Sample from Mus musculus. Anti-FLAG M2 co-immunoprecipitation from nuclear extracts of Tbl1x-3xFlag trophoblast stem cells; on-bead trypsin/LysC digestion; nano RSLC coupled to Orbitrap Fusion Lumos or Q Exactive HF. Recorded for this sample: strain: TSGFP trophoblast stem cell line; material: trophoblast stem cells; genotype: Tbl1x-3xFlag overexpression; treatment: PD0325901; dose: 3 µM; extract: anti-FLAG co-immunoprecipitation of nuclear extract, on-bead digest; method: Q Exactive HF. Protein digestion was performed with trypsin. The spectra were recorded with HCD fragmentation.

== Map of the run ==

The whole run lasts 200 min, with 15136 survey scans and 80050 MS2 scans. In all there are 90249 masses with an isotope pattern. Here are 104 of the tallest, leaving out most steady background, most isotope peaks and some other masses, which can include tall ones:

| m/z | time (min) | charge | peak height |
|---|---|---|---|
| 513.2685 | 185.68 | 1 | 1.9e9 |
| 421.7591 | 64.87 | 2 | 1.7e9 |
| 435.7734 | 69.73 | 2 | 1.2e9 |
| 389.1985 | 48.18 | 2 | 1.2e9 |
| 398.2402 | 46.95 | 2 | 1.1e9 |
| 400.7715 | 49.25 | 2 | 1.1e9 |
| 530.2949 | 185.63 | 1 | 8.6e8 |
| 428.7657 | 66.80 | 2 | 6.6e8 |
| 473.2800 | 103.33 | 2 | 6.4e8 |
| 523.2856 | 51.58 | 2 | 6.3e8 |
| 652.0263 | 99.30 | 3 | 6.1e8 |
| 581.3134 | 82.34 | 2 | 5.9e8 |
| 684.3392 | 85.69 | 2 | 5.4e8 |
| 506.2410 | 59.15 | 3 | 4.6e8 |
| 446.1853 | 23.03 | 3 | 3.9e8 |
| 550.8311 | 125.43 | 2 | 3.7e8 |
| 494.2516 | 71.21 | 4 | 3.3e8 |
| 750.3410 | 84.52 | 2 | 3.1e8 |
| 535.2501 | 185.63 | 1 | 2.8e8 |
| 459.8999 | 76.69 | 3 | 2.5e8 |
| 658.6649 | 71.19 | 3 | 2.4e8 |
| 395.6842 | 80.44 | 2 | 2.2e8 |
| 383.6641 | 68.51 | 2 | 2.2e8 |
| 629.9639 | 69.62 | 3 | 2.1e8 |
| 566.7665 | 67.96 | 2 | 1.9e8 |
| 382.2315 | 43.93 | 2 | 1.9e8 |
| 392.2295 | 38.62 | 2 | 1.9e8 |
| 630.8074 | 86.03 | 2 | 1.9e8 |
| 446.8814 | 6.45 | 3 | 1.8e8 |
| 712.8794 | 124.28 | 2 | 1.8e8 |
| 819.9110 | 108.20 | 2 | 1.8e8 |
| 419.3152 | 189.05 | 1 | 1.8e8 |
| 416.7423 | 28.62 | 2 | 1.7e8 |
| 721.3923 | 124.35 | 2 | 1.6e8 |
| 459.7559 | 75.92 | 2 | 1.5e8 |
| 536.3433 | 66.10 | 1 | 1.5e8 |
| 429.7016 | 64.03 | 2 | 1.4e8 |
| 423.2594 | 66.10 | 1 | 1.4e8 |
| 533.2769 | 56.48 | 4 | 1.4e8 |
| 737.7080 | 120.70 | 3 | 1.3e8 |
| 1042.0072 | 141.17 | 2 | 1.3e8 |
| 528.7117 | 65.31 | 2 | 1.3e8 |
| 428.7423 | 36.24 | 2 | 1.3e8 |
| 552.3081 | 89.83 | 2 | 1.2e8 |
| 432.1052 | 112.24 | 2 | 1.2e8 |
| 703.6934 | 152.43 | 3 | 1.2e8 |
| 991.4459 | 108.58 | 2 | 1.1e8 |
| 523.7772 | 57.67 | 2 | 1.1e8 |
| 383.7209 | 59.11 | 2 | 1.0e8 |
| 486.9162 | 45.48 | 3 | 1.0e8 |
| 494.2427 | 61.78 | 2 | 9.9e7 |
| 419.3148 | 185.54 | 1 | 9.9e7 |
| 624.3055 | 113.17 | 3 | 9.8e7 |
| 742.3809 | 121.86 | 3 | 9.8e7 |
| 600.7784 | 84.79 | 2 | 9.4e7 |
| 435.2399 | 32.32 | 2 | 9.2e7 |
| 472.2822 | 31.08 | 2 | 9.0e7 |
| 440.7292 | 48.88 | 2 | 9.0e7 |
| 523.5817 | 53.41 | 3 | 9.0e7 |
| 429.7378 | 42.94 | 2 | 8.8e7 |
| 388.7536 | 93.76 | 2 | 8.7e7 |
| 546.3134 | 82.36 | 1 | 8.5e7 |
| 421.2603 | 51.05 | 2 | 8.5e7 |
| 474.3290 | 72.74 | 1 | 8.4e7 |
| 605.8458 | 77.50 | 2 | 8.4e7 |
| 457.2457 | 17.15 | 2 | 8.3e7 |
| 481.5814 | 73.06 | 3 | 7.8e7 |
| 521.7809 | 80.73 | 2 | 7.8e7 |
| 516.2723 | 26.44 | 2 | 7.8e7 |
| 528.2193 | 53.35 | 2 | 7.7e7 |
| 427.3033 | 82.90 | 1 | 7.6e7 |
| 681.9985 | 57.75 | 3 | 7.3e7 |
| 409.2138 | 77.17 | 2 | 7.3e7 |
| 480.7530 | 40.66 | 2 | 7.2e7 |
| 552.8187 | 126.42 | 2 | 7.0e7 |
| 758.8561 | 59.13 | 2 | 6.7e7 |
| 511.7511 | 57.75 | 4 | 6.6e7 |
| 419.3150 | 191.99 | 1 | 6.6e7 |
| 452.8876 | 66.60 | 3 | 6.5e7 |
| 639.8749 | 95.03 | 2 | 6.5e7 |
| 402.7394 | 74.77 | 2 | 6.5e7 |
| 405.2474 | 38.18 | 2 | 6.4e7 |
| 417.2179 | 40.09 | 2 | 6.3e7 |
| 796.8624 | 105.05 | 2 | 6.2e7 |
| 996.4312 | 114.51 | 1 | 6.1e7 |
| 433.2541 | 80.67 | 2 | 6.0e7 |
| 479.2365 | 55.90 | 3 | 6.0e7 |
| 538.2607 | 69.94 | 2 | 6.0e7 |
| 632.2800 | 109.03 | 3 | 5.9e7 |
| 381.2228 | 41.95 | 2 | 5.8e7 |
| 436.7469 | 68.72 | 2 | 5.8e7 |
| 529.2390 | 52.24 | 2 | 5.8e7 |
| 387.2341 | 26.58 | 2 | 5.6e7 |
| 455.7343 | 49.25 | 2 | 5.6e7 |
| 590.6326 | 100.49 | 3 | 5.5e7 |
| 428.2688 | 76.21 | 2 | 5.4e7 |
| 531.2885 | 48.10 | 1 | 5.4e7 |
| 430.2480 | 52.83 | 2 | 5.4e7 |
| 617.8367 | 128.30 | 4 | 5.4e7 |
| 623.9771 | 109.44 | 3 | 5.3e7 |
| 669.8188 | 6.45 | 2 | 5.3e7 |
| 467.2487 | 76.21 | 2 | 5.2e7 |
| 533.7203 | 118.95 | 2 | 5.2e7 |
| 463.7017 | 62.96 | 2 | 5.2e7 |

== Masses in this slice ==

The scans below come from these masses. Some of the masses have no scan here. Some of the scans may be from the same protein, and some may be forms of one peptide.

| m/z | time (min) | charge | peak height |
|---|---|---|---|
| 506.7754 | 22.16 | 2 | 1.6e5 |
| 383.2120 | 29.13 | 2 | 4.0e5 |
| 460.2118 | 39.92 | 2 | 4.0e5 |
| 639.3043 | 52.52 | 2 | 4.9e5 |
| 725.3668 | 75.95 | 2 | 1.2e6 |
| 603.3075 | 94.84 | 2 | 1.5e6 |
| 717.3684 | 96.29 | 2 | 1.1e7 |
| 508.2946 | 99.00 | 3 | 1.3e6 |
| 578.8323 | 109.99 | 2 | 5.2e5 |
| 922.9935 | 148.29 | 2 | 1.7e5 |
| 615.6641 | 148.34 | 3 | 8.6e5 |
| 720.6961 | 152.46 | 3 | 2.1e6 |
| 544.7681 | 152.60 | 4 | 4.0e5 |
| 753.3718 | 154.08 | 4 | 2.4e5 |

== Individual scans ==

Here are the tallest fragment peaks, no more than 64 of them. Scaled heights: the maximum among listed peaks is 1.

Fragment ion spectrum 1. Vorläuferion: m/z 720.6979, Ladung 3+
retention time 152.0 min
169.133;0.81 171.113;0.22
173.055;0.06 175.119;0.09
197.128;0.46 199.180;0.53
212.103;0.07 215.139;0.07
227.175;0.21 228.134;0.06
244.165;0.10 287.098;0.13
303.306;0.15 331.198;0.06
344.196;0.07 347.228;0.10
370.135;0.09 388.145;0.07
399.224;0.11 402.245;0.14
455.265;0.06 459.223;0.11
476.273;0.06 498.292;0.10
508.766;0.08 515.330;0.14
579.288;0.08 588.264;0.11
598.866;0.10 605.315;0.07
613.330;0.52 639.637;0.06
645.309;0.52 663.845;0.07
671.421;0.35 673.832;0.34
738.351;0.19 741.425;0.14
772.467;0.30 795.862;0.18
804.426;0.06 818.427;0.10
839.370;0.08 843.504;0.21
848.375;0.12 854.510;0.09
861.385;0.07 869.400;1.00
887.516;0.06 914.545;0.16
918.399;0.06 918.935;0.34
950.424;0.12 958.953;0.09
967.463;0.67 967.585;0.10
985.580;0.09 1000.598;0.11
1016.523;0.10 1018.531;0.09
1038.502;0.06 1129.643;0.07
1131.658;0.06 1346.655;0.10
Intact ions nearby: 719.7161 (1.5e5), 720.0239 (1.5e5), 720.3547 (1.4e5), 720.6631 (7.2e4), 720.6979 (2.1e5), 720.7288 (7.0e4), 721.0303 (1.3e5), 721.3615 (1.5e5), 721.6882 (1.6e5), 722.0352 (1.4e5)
Candidate sequences: no confident match

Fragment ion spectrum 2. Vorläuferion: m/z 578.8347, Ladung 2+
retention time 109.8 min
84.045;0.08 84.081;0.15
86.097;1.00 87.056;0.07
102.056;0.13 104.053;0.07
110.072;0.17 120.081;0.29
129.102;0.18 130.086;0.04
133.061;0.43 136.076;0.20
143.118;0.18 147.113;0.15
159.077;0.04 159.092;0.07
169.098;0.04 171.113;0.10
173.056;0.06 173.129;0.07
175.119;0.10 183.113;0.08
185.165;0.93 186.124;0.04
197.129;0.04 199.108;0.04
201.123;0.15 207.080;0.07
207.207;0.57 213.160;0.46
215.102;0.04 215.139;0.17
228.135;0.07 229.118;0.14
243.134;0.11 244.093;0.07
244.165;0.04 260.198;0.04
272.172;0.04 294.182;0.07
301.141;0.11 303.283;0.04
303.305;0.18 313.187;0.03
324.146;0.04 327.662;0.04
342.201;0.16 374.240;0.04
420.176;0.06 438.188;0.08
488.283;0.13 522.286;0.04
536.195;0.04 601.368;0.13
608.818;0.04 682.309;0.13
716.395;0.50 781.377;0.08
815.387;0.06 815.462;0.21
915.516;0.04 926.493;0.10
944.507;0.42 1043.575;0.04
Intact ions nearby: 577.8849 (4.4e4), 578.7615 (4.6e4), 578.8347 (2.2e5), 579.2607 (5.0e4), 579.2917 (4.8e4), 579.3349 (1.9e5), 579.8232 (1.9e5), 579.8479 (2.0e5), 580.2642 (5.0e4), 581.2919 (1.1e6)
Candidate sequences:
1. LVEVN[Deamidated]LNNIK 99%
From: Tropomodulin-3 (Tmod3, Q9JHJ0)
Fragment assignments: y1 = 147.11 | y2 = 260.20 | y3 = 374.24 | y4 = 488.28 | y5 = 601.37 | y6 = 716.40 | y7 = 815.46 | y8 = 944.51 | y9 = 1043.58 | y9++ = 522.29 | b2 = 213.16 | b3 = 342.20 | y1-H2O = 129.10 | y1-NH3 = 130.09 | y8-H2O = 926.49 | a2 = 185.17 | int VE-CO = 201.12 | int VN[Deamidated] = 215.10 | int LN = 228.14 | int VE = 229.12 | imm E-H2O = 84.05 | imm K-NH3 = 84.08 | imm L/I = 86.10 | imm N = 87.06 | imm E = 102.06

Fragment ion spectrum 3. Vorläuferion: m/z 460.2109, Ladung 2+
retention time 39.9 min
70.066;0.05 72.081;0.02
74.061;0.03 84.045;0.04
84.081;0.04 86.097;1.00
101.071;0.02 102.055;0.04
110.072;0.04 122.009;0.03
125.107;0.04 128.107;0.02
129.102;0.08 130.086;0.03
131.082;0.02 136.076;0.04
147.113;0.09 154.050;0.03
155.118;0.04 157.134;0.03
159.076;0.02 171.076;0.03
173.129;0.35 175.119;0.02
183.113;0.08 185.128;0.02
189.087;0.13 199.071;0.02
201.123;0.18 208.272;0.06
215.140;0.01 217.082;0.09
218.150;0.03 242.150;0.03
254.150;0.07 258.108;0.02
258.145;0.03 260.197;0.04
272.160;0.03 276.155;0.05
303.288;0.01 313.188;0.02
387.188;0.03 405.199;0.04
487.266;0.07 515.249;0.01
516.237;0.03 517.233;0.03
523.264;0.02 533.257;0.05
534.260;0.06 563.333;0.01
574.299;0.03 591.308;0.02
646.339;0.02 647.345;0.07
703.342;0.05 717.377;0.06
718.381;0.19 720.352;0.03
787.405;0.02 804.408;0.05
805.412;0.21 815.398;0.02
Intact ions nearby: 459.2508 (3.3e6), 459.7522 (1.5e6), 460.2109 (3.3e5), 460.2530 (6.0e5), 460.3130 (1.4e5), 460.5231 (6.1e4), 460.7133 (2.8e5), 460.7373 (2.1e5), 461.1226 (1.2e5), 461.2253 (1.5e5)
Candidate sequences:
1. SEESPGWK 90%
From: RRP15-like protein (Rrp15, Q9CYX7)
Fragment assignments: y1 = 147.11 | y4 = 487.27 | y5 = 574.30 | y6 = 703.34 | b2 = 217.08 | y1-H2O = 129.10 | y1-NH3 = 130.09 | b2-H2O = 199.07 | a2 = 189.09 | imm P = 70.07 | imm E-H2O = 84.05 | imm K-NH3 = 84.08 | imm E = 102.06

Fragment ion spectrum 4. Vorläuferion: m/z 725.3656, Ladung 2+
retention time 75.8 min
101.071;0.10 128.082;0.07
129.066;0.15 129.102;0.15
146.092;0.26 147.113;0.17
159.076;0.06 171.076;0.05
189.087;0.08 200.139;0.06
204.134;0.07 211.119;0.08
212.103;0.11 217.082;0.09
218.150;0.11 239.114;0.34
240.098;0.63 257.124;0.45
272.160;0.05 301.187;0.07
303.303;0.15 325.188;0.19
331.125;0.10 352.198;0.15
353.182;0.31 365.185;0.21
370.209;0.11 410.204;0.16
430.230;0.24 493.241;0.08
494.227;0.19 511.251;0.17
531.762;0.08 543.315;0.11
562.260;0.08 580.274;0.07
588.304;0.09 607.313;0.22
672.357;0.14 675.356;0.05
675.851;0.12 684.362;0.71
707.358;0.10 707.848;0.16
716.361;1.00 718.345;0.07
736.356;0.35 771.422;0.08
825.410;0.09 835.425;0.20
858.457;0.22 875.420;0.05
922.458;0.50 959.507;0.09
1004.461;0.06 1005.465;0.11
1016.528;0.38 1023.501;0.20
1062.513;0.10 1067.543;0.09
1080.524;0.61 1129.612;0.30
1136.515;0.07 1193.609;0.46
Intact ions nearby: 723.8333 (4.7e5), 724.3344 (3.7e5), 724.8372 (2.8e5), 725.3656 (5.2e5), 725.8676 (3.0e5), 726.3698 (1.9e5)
Candidate sequences:
1. QQLGTSVELEM[Oxidation]AK 99%
From: Tropomodulin-3 (Tmod3, Q9JHJ0)
Fragment assignments: y1 = 147.11 | y2 = 218.15 | y3 = 365.19 | y4 = 494.23 | y5 = 607.31 | y6 = 736.36 | y7 = 835.43 | y8 = 922.46 | y9 = 1023.50 | y10 = 1080.52 | y11 = 1193.61 | b2 = 257.12 | b3 = 370.21 | y1-H2O = 129.10 | y2-H2O = 200.14 | y3-CH4SO = 301.19 | y4-CH4SO = 430.23 | y5-CH4SO = 543.32 | y6-CH4SO = 672.36 | y6-H2O = 718.35 | y7-CH4SO = 771.42 | y8-CH4SO = 858.46 | y9-CH4SO = 959.51 | y10-CH4SO = 1016.53 | y10-H2O = 1062.51 | y10-H2O++ = 531.76 | y11-CH4SO = 1129.61 | y11-H2O++ = 588.30 | b2-H2O = 239.11 | b2-NH3 = 240.10 | b3-H2O = 352.20 | b3-NH3 = 353.18 | b4-NH3 = 410.20 | b5-NH3 = 511.25 | b8-H2O = 825.41 | b10-H2O = 1067.54 | a1 = 101.07 | prec-H2O++ = 716.36 | int GT = 159.08 | int TS-H2O = 171.08 | int TS = 189.09 | int LGT = 272.16

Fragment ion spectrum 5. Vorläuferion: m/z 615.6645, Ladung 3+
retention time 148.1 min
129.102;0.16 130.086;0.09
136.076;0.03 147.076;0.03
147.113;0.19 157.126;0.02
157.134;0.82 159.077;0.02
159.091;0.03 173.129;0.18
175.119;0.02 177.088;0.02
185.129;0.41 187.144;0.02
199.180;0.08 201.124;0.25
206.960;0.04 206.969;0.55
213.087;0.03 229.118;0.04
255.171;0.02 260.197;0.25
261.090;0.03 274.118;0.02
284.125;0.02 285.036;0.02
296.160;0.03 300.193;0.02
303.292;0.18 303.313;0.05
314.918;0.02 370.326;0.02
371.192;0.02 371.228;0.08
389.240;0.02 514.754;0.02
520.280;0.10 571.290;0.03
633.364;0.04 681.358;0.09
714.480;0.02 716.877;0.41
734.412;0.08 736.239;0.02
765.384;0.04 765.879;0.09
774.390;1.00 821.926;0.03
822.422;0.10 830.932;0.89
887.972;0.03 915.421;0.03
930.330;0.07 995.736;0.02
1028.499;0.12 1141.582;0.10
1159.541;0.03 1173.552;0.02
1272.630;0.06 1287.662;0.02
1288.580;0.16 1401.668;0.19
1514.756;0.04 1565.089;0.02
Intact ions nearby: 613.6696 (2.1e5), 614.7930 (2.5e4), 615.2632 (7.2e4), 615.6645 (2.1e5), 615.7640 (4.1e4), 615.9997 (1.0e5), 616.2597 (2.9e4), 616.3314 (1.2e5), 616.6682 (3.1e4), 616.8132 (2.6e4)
Candidate sequences:
1. ALIDALRDNETLMELK 99%
From: Tropomodulin-3 (Tmod3, Q9JHJ0)
Fragment assignments: y1 = 147.11 | y2 = 260.20 | y3 = 389.24 | y4 = 520.28 | y5 = 633.36 | y6 = 734.41 | y11++ = 681.36 | y12++ = 716.88 | y13++ = 774.39 | y14++ = 830.93 | b2 = 185.13 | y1-H2O = 129.10 | y1-NH3 = 130.09 | y3-H2O = 371.23 | y13-H2O++ = 765.38 | y13-NH3++ = 765.88 | y14-H2O++ = 821.93 | y14-NH3++ = 822.42 | a2 = 157.13 | int ID-CO = 201.12 | int ID = 229.12 | int ME = 261.09

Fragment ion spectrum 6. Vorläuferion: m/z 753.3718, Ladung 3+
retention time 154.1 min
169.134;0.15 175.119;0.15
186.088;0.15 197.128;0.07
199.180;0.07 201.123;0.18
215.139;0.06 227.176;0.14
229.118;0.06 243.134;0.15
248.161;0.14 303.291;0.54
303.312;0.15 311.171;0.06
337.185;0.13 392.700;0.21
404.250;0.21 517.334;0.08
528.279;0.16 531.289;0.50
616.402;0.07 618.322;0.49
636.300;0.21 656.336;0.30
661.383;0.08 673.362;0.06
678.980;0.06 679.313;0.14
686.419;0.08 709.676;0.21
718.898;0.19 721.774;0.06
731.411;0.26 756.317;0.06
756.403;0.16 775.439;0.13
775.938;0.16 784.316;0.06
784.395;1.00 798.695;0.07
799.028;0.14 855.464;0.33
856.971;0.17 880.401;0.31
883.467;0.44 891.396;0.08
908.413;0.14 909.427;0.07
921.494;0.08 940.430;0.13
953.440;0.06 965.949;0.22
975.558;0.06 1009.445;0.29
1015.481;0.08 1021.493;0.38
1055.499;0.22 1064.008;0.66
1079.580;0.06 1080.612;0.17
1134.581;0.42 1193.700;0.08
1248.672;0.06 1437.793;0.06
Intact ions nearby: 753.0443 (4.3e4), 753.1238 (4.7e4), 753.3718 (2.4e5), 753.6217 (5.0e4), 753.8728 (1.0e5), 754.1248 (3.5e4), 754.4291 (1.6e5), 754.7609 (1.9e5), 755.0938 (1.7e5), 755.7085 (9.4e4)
Candidate sequences:
1. IIGVHQEDELLEC[Methylthio]LSPATSR selected as M+2 90%
From: Ubiquitin carboxyl-terminal hydrolase 7 (Usp7, Q6A4J8)
Fragment assignments: y1 = 175.12 | y5 = 531.29 | y6 = 618.32 | y7 = 731.41 | y8 = 880.40 | y9 = 1009.45 | b2 = 227.18 | b9 = 1021.49 | b10 = 1134.58 | a2 = 199.18

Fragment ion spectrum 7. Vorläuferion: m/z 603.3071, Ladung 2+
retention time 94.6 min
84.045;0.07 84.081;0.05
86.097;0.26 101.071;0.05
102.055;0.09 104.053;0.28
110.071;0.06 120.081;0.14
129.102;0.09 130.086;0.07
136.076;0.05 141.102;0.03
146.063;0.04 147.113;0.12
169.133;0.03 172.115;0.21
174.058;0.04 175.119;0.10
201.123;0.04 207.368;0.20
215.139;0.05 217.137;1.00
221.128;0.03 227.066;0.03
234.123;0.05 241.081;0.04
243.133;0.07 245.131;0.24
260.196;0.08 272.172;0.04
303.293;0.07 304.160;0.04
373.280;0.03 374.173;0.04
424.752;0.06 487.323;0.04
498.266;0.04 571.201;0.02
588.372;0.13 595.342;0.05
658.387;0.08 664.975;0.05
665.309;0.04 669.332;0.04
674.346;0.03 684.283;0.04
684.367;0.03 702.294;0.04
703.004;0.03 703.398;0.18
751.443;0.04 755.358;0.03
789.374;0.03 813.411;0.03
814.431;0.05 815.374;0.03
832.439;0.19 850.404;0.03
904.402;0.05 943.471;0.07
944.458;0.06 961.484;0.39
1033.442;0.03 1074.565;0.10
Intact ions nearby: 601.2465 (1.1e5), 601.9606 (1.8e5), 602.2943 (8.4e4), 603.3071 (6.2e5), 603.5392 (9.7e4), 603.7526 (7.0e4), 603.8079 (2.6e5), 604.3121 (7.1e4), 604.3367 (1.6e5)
Candidate sequences:
1. MLEEN[Deamidated]TNILK 99%
From: Tropomodulin-3 (Tmod3, Q9JHJ0)
Fragment assignments: y1 = 147.11 | y2 = 260.20 | y3 = 373.28 | y4 = 487.32 | y5 = 588.37 | y6 = 703.40 | y7 = 832.44 | y8 = 961.48 | y9 = 1074.57 | b2 = 245.13 | b3 = 374.17 | y1-H2O = 129.10 | y1-NH3 = 130.09 | y7-H2O = 814.43 | y8-H2O = 943.47 | y8-NH3 = 944.46 | a2 = 217.14 | int LE-CO = 215.14 | int LE = 243.13 | imm E-H2O = 84.05 | imm K-NH3 = 84.08 | imm L/I = 86.10 | imm E = 102.06 | imm M = 104.05

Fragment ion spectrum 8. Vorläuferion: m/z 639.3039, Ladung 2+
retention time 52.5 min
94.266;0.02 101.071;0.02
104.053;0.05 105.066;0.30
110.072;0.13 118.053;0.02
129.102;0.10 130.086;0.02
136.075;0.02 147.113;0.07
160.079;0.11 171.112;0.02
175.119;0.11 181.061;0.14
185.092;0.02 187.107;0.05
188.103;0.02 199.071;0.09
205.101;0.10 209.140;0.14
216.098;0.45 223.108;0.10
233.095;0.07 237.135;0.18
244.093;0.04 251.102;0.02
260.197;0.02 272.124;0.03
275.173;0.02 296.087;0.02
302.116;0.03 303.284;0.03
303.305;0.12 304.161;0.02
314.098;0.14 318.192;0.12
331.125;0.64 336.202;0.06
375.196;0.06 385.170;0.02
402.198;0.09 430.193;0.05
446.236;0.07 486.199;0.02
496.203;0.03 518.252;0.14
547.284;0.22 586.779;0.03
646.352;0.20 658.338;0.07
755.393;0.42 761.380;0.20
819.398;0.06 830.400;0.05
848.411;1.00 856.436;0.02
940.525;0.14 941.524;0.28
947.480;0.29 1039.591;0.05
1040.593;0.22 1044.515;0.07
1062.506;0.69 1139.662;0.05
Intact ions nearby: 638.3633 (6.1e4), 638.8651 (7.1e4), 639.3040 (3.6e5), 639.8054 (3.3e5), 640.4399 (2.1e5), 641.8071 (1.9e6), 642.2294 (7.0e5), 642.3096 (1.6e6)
Candidate sequences:
1. SQDVSDVTAAER 99%
From: Transcription initiation factor TFIID subunit 11 (Taf11, Q99JX1)
Fragment assignments: y1 = 175.12 | y2 = 304.16 | y3 = 375.20 | y4 = 446.24 | y5 = 547.28 | y6 = 646.35 | y7 = 761.38 | y8 = 848.41 | y9 = 947.48 | y10 = 1062.51 | b2 = 216.10 | b3 = 331.13 | b4 = 430.19 | y8-H2O = 830.40 | y11-H2O++ = 586.78 | b2-NH3 = 199.07 | b3-NH3 = 314.10 | a2 = 188.10 | a4 = 402.20 | int VS = 187.11 | int QD = 244.09 | int AAE = 272.12 | imm Q = 101.07

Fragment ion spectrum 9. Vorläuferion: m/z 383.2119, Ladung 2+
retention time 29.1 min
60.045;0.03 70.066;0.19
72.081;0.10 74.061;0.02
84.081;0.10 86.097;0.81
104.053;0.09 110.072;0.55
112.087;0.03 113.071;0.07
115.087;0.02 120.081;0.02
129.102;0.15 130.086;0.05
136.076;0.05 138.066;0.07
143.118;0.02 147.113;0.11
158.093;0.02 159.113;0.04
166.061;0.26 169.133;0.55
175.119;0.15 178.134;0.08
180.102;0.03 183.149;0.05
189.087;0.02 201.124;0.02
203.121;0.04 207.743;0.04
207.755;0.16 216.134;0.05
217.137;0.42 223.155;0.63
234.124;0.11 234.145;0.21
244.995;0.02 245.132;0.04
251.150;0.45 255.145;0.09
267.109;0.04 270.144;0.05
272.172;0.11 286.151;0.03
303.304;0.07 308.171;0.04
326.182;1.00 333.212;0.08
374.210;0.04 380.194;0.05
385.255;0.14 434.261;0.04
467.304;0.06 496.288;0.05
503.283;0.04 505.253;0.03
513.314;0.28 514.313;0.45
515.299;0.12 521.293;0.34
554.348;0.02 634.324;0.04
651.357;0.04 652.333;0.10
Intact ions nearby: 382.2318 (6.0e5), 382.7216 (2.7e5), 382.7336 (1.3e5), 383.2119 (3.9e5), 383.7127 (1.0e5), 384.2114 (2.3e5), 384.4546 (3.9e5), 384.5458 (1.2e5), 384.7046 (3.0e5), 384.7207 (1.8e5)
Candidate sequences:
1. LMSTVSK 99%
From: RRP15-like protein (Rrp15, Q9CYX7)
Fragment assignments: y1 = 147.11 | y2 = 234.15 | y3 = 333.21 | y4 = 434.26 | y5 = 521.29 | y6 = 652.33 | b2 = 245.13 | y1-H2O = 129.10 | y1-NH3 = 130.09 | y2-H2O = 216.13 | y5-H2O = 503.28 | y6-H2O = 634.32 | a2 = 217.14 | prec-H2O++ = 374.21 | imm S = 60.05 | imm V = 72.08 | imm T = 74.06 | imm K-NH3 = 84.08 | imm L/I = 86.10 | imm M = 104.05

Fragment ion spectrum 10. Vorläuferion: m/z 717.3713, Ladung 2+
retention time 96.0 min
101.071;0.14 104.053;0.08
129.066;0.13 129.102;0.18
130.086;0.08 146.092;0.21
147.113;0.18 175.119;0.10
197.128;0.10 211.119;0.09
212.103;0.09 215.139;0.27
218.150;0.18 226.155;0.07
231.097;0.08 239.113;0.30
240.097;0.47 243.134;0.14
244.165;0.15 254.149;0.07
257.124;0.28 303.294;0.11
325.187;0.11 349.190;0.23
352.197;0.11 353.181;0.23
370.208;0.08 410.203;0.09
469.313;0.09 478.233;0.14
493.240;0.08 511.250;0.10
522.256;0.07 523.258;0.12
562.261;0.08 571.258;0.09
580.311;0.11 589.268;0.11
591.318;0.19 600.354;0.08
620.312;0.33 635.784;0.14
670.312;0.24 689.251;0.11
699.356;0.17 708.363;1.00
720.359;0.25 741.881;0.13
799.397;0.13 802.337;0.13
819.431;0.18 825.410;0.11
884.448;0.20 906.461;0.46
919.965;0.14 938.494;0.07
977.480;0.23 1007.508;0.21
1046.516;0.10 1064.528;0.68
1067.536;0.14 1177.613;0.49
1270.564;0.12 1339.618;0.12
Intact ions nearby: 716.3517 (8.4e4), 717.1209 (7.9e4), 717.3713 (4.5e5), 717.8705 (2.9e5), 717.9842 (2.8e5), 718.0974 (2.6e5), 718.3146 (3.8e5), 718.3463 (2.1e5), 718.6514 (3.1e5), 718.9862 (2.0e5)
Against scan 4, this peptide measures about 15.99 Da lighter. Recurring here: scan 4's b2, b3, y1 and y2. Moved by the same mass: scan 4's y3 to 349.19, y4 to 478.23, y5 to 591.32, y6 to 720.36, y7 to 819.43.
Candidate sequences:
1. QQLGTSVELEMAK 99%
From: Tropomodulin-3 (Tmod3, Q9JHJ0)
Fragment assignments: y1 = 147.11 | y2 = 218.15 | y3 = 349.19 | y4 = 478.23 | y5 = 591.32 | y6 = 720.36 | y7 = 819.43 | y8 = 906.46 | y9 = 1007.51 | y10 = 1064.53 | y11 = 1177.61 | b2 = 257.12 | b3 = 370.21 | y1-H2O = 129.10 | y1-NH3 = 130.09 | y10-H2O = 1046.52 | b2-H2O = 239.11 | b2-NH3 = 240.10 | b3-H2O = 352.20 | b3-NH3 = 353.18 | b4-NH3 = 410.20 | b5-NH3 = 511.25 | b8-H2O = 825.41 | b9-H2O = 938.49 | b10-H2O = 1067.54 | a1 = 101.07 | prec-H2O++ = 708.36 | int EL-CO = 215.14 | int EL = 243.13 | imm M = 104.05

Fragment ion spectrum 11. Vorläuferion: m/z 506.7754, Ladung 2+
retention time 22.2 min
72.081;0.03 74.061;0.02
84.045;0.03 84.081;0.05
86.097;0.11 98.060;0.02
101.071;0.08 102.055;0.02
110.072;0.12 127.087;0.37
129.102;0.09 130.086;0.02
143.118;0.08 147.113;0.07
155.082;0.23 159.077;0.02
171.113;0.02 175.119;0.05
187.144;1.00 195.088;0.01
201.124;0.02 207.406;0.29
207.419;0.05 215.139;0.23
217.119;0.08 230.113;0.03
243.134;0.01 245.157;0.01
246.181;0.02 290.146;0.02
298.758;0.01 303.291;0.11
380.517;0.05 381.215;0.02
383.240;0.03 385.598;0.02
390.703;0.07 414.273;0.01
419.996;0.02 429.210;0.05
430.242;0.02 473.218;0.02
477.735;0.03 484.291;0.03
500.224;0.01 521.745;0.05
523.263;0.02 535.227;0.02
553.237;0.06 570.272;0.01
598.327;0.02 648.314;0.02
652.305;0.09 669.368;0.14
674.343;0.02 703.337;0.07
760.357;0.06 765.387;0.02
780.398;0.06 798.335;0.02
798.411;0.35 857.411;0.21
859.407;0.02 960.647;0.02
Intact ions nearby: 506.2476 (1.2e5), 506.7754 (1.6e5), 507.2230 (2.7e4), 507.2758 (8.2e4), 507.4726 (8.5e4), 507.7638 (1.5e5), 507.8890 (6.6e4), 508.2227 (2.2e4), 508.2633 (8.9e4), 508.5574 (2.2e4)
Candidate sequences:
1. TLEANTHVK 99%
From: Tropomodulin-3 (Tmod3, Q9JHJ0)
Fragment assignments: y1 = 147.11 | y2 = 246.18 | y3 = 383.24 | y4 = 484.29 | y5 = 598.33 | y6 = 669.37 | y7 = 798.41 | b2 = 215.14 | y1-H2O = 129.10 | y1-NH3 = 130.09 | y7-H2O = 780.40 | y7-H2O++ = 390.70 | a1 = 74.06 | a2 = 187.14 | int LE = 243.13 | imm V = 72.08 | imm E-H2O = 84.05 | imm K-NH3 = 84.08 | imm L/I = 86.10 | imm E = 102.06 | imm H = 110.07

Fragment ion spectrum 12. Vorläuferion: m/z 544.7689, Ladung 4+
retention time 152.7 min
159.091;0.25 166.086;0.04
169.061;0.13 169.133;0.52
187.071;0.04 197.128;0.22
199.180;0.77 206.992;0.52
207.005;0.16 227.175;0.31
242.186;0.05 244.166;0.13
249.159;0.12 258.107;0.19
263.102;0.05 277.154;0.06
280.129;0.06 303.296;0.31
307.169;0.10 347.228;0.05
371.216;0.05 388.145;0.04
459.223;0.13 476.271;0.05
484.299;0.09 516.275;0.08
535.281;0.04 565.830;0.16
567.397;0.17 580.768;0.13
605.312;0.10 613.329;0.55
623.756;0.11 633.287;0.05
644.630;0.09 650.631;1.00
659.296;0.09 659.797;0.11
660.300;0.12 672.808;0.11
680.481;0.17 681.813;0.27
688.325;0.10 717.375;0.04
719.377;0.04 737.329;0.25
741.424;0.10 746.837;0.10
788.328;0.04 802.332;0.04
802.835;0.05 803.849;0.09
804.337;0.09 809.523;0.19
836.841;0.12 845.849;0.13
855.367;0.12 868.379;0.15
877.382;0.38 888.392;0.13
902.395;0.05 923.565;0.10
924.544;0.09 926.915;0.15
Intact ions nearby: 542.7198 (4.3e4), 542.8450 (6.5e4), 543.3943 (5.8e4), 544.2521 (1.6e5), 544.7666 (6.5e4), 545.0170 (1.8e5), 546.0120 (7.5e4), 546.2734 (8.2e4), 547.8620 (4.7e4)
Candidate sequences: not identified

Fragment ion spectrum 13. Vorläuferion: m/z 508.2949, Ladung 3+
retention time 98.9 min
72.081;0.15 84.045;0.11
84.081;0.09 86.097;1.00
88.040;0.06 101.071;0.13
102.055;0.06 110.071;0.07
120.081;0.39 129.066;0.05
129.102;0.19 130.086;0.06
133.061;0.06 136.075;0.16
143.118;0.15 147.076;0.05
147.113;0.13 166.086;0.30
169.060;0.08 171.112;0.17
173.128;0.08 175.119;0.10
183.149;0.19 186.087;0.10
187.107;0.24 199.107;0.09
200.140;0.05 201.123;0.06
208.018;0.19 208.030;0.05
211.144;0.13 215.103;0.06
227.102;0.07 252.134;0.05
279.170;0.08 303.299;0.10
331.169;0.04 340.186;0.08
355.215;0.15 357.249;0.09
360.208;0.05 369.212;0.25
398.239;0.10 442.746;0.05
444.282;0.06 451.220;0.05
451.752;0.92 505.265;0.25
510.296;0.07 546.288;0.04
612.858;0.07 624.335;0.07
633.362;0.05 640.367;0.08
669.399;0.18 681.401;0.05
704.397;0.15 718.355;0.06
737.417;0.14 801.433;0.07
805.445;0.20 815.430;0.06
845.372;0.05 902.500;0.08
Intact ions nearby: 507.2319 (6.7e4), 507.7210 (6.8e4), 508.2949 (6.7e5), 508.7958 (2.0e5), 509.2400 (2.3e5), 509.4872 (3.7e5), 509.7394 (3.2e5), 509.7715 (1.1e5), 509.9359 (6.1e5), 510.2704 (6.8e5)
Candidate sequences:
1. GQLLRPGDLSTLPR 90%
From: TATA box-binding protein-associated factor RNA polymerase I subunit C (Taf1c, Q6PDZ2)
Fragment assignments: y1 = 175.12 | y7 = 801.43 | y11++ = 612.86 | y12++ = 669.40 | b2 = 186.09 | b2-NH3 = 169.06 | imm Q-NH3 = 84.05 | imm L/I = 86.10 | imm D = 88.04 | imm Q = 101.07

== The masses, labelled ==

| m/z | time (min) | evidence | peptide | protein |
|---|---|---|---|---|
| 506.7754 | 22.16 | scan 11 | TLEANTHVK | Tmod3 |
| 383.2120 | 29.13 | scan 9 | LMSTVSK | Rrp15 |
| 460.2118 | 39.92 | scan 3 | SEESPGWK | Rrp15 |
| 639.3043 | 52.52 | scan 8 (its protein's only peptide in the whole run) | SQDVSDVTAAER | Taf11 (rests on one peptide) |
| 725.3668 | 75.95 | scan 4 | QQLGTSVELEM[Oxidation]AK | Tmod3 |
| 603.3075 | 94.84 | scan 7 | MLEEN[Deamidated]TNILK | Tmod3 |
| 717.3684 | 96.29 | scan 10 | QQLGTSVELEMAK | Tmod3 |
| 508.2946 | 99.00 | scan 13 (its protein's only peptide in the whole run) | GQLLRPGDLSTLPR | Taf1c (rests on one peptide) |
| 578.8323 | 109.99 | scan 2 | LVEVN[Deamidated]LNNIK | Tmod3 |
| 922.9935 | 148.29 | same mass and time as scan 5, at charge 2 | ALIDALRDNETLMELK | Tmod3 |
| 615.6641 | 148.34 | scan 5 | ALIDALRDNETLMELK | Tmod3 |
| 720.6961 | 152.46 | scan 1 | unknown | - |
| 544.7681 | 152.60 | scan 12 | unknown | - |
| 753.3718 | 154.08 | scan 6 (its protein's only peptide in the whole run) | IIGVHQEDELLEC[Methylthio]LSPATSR selected as M+2 | Usp7 (rests on one peptide) |

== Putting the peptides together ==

- Scans 2, 4, 5, 7, 10 and 11: 5 peptides of Tropomodulin-3 (Tmod3, Q9JHJ0). These scans cover residues 200-209, 222-230, 274-289 and 295-317 of its 352 residues.
- Scans 3 and 9: 2 peptides of RRP15-like protein (Rrp15, Q9CYX7). These scans cover residues 201-207 and 239-246 of its 281 residues.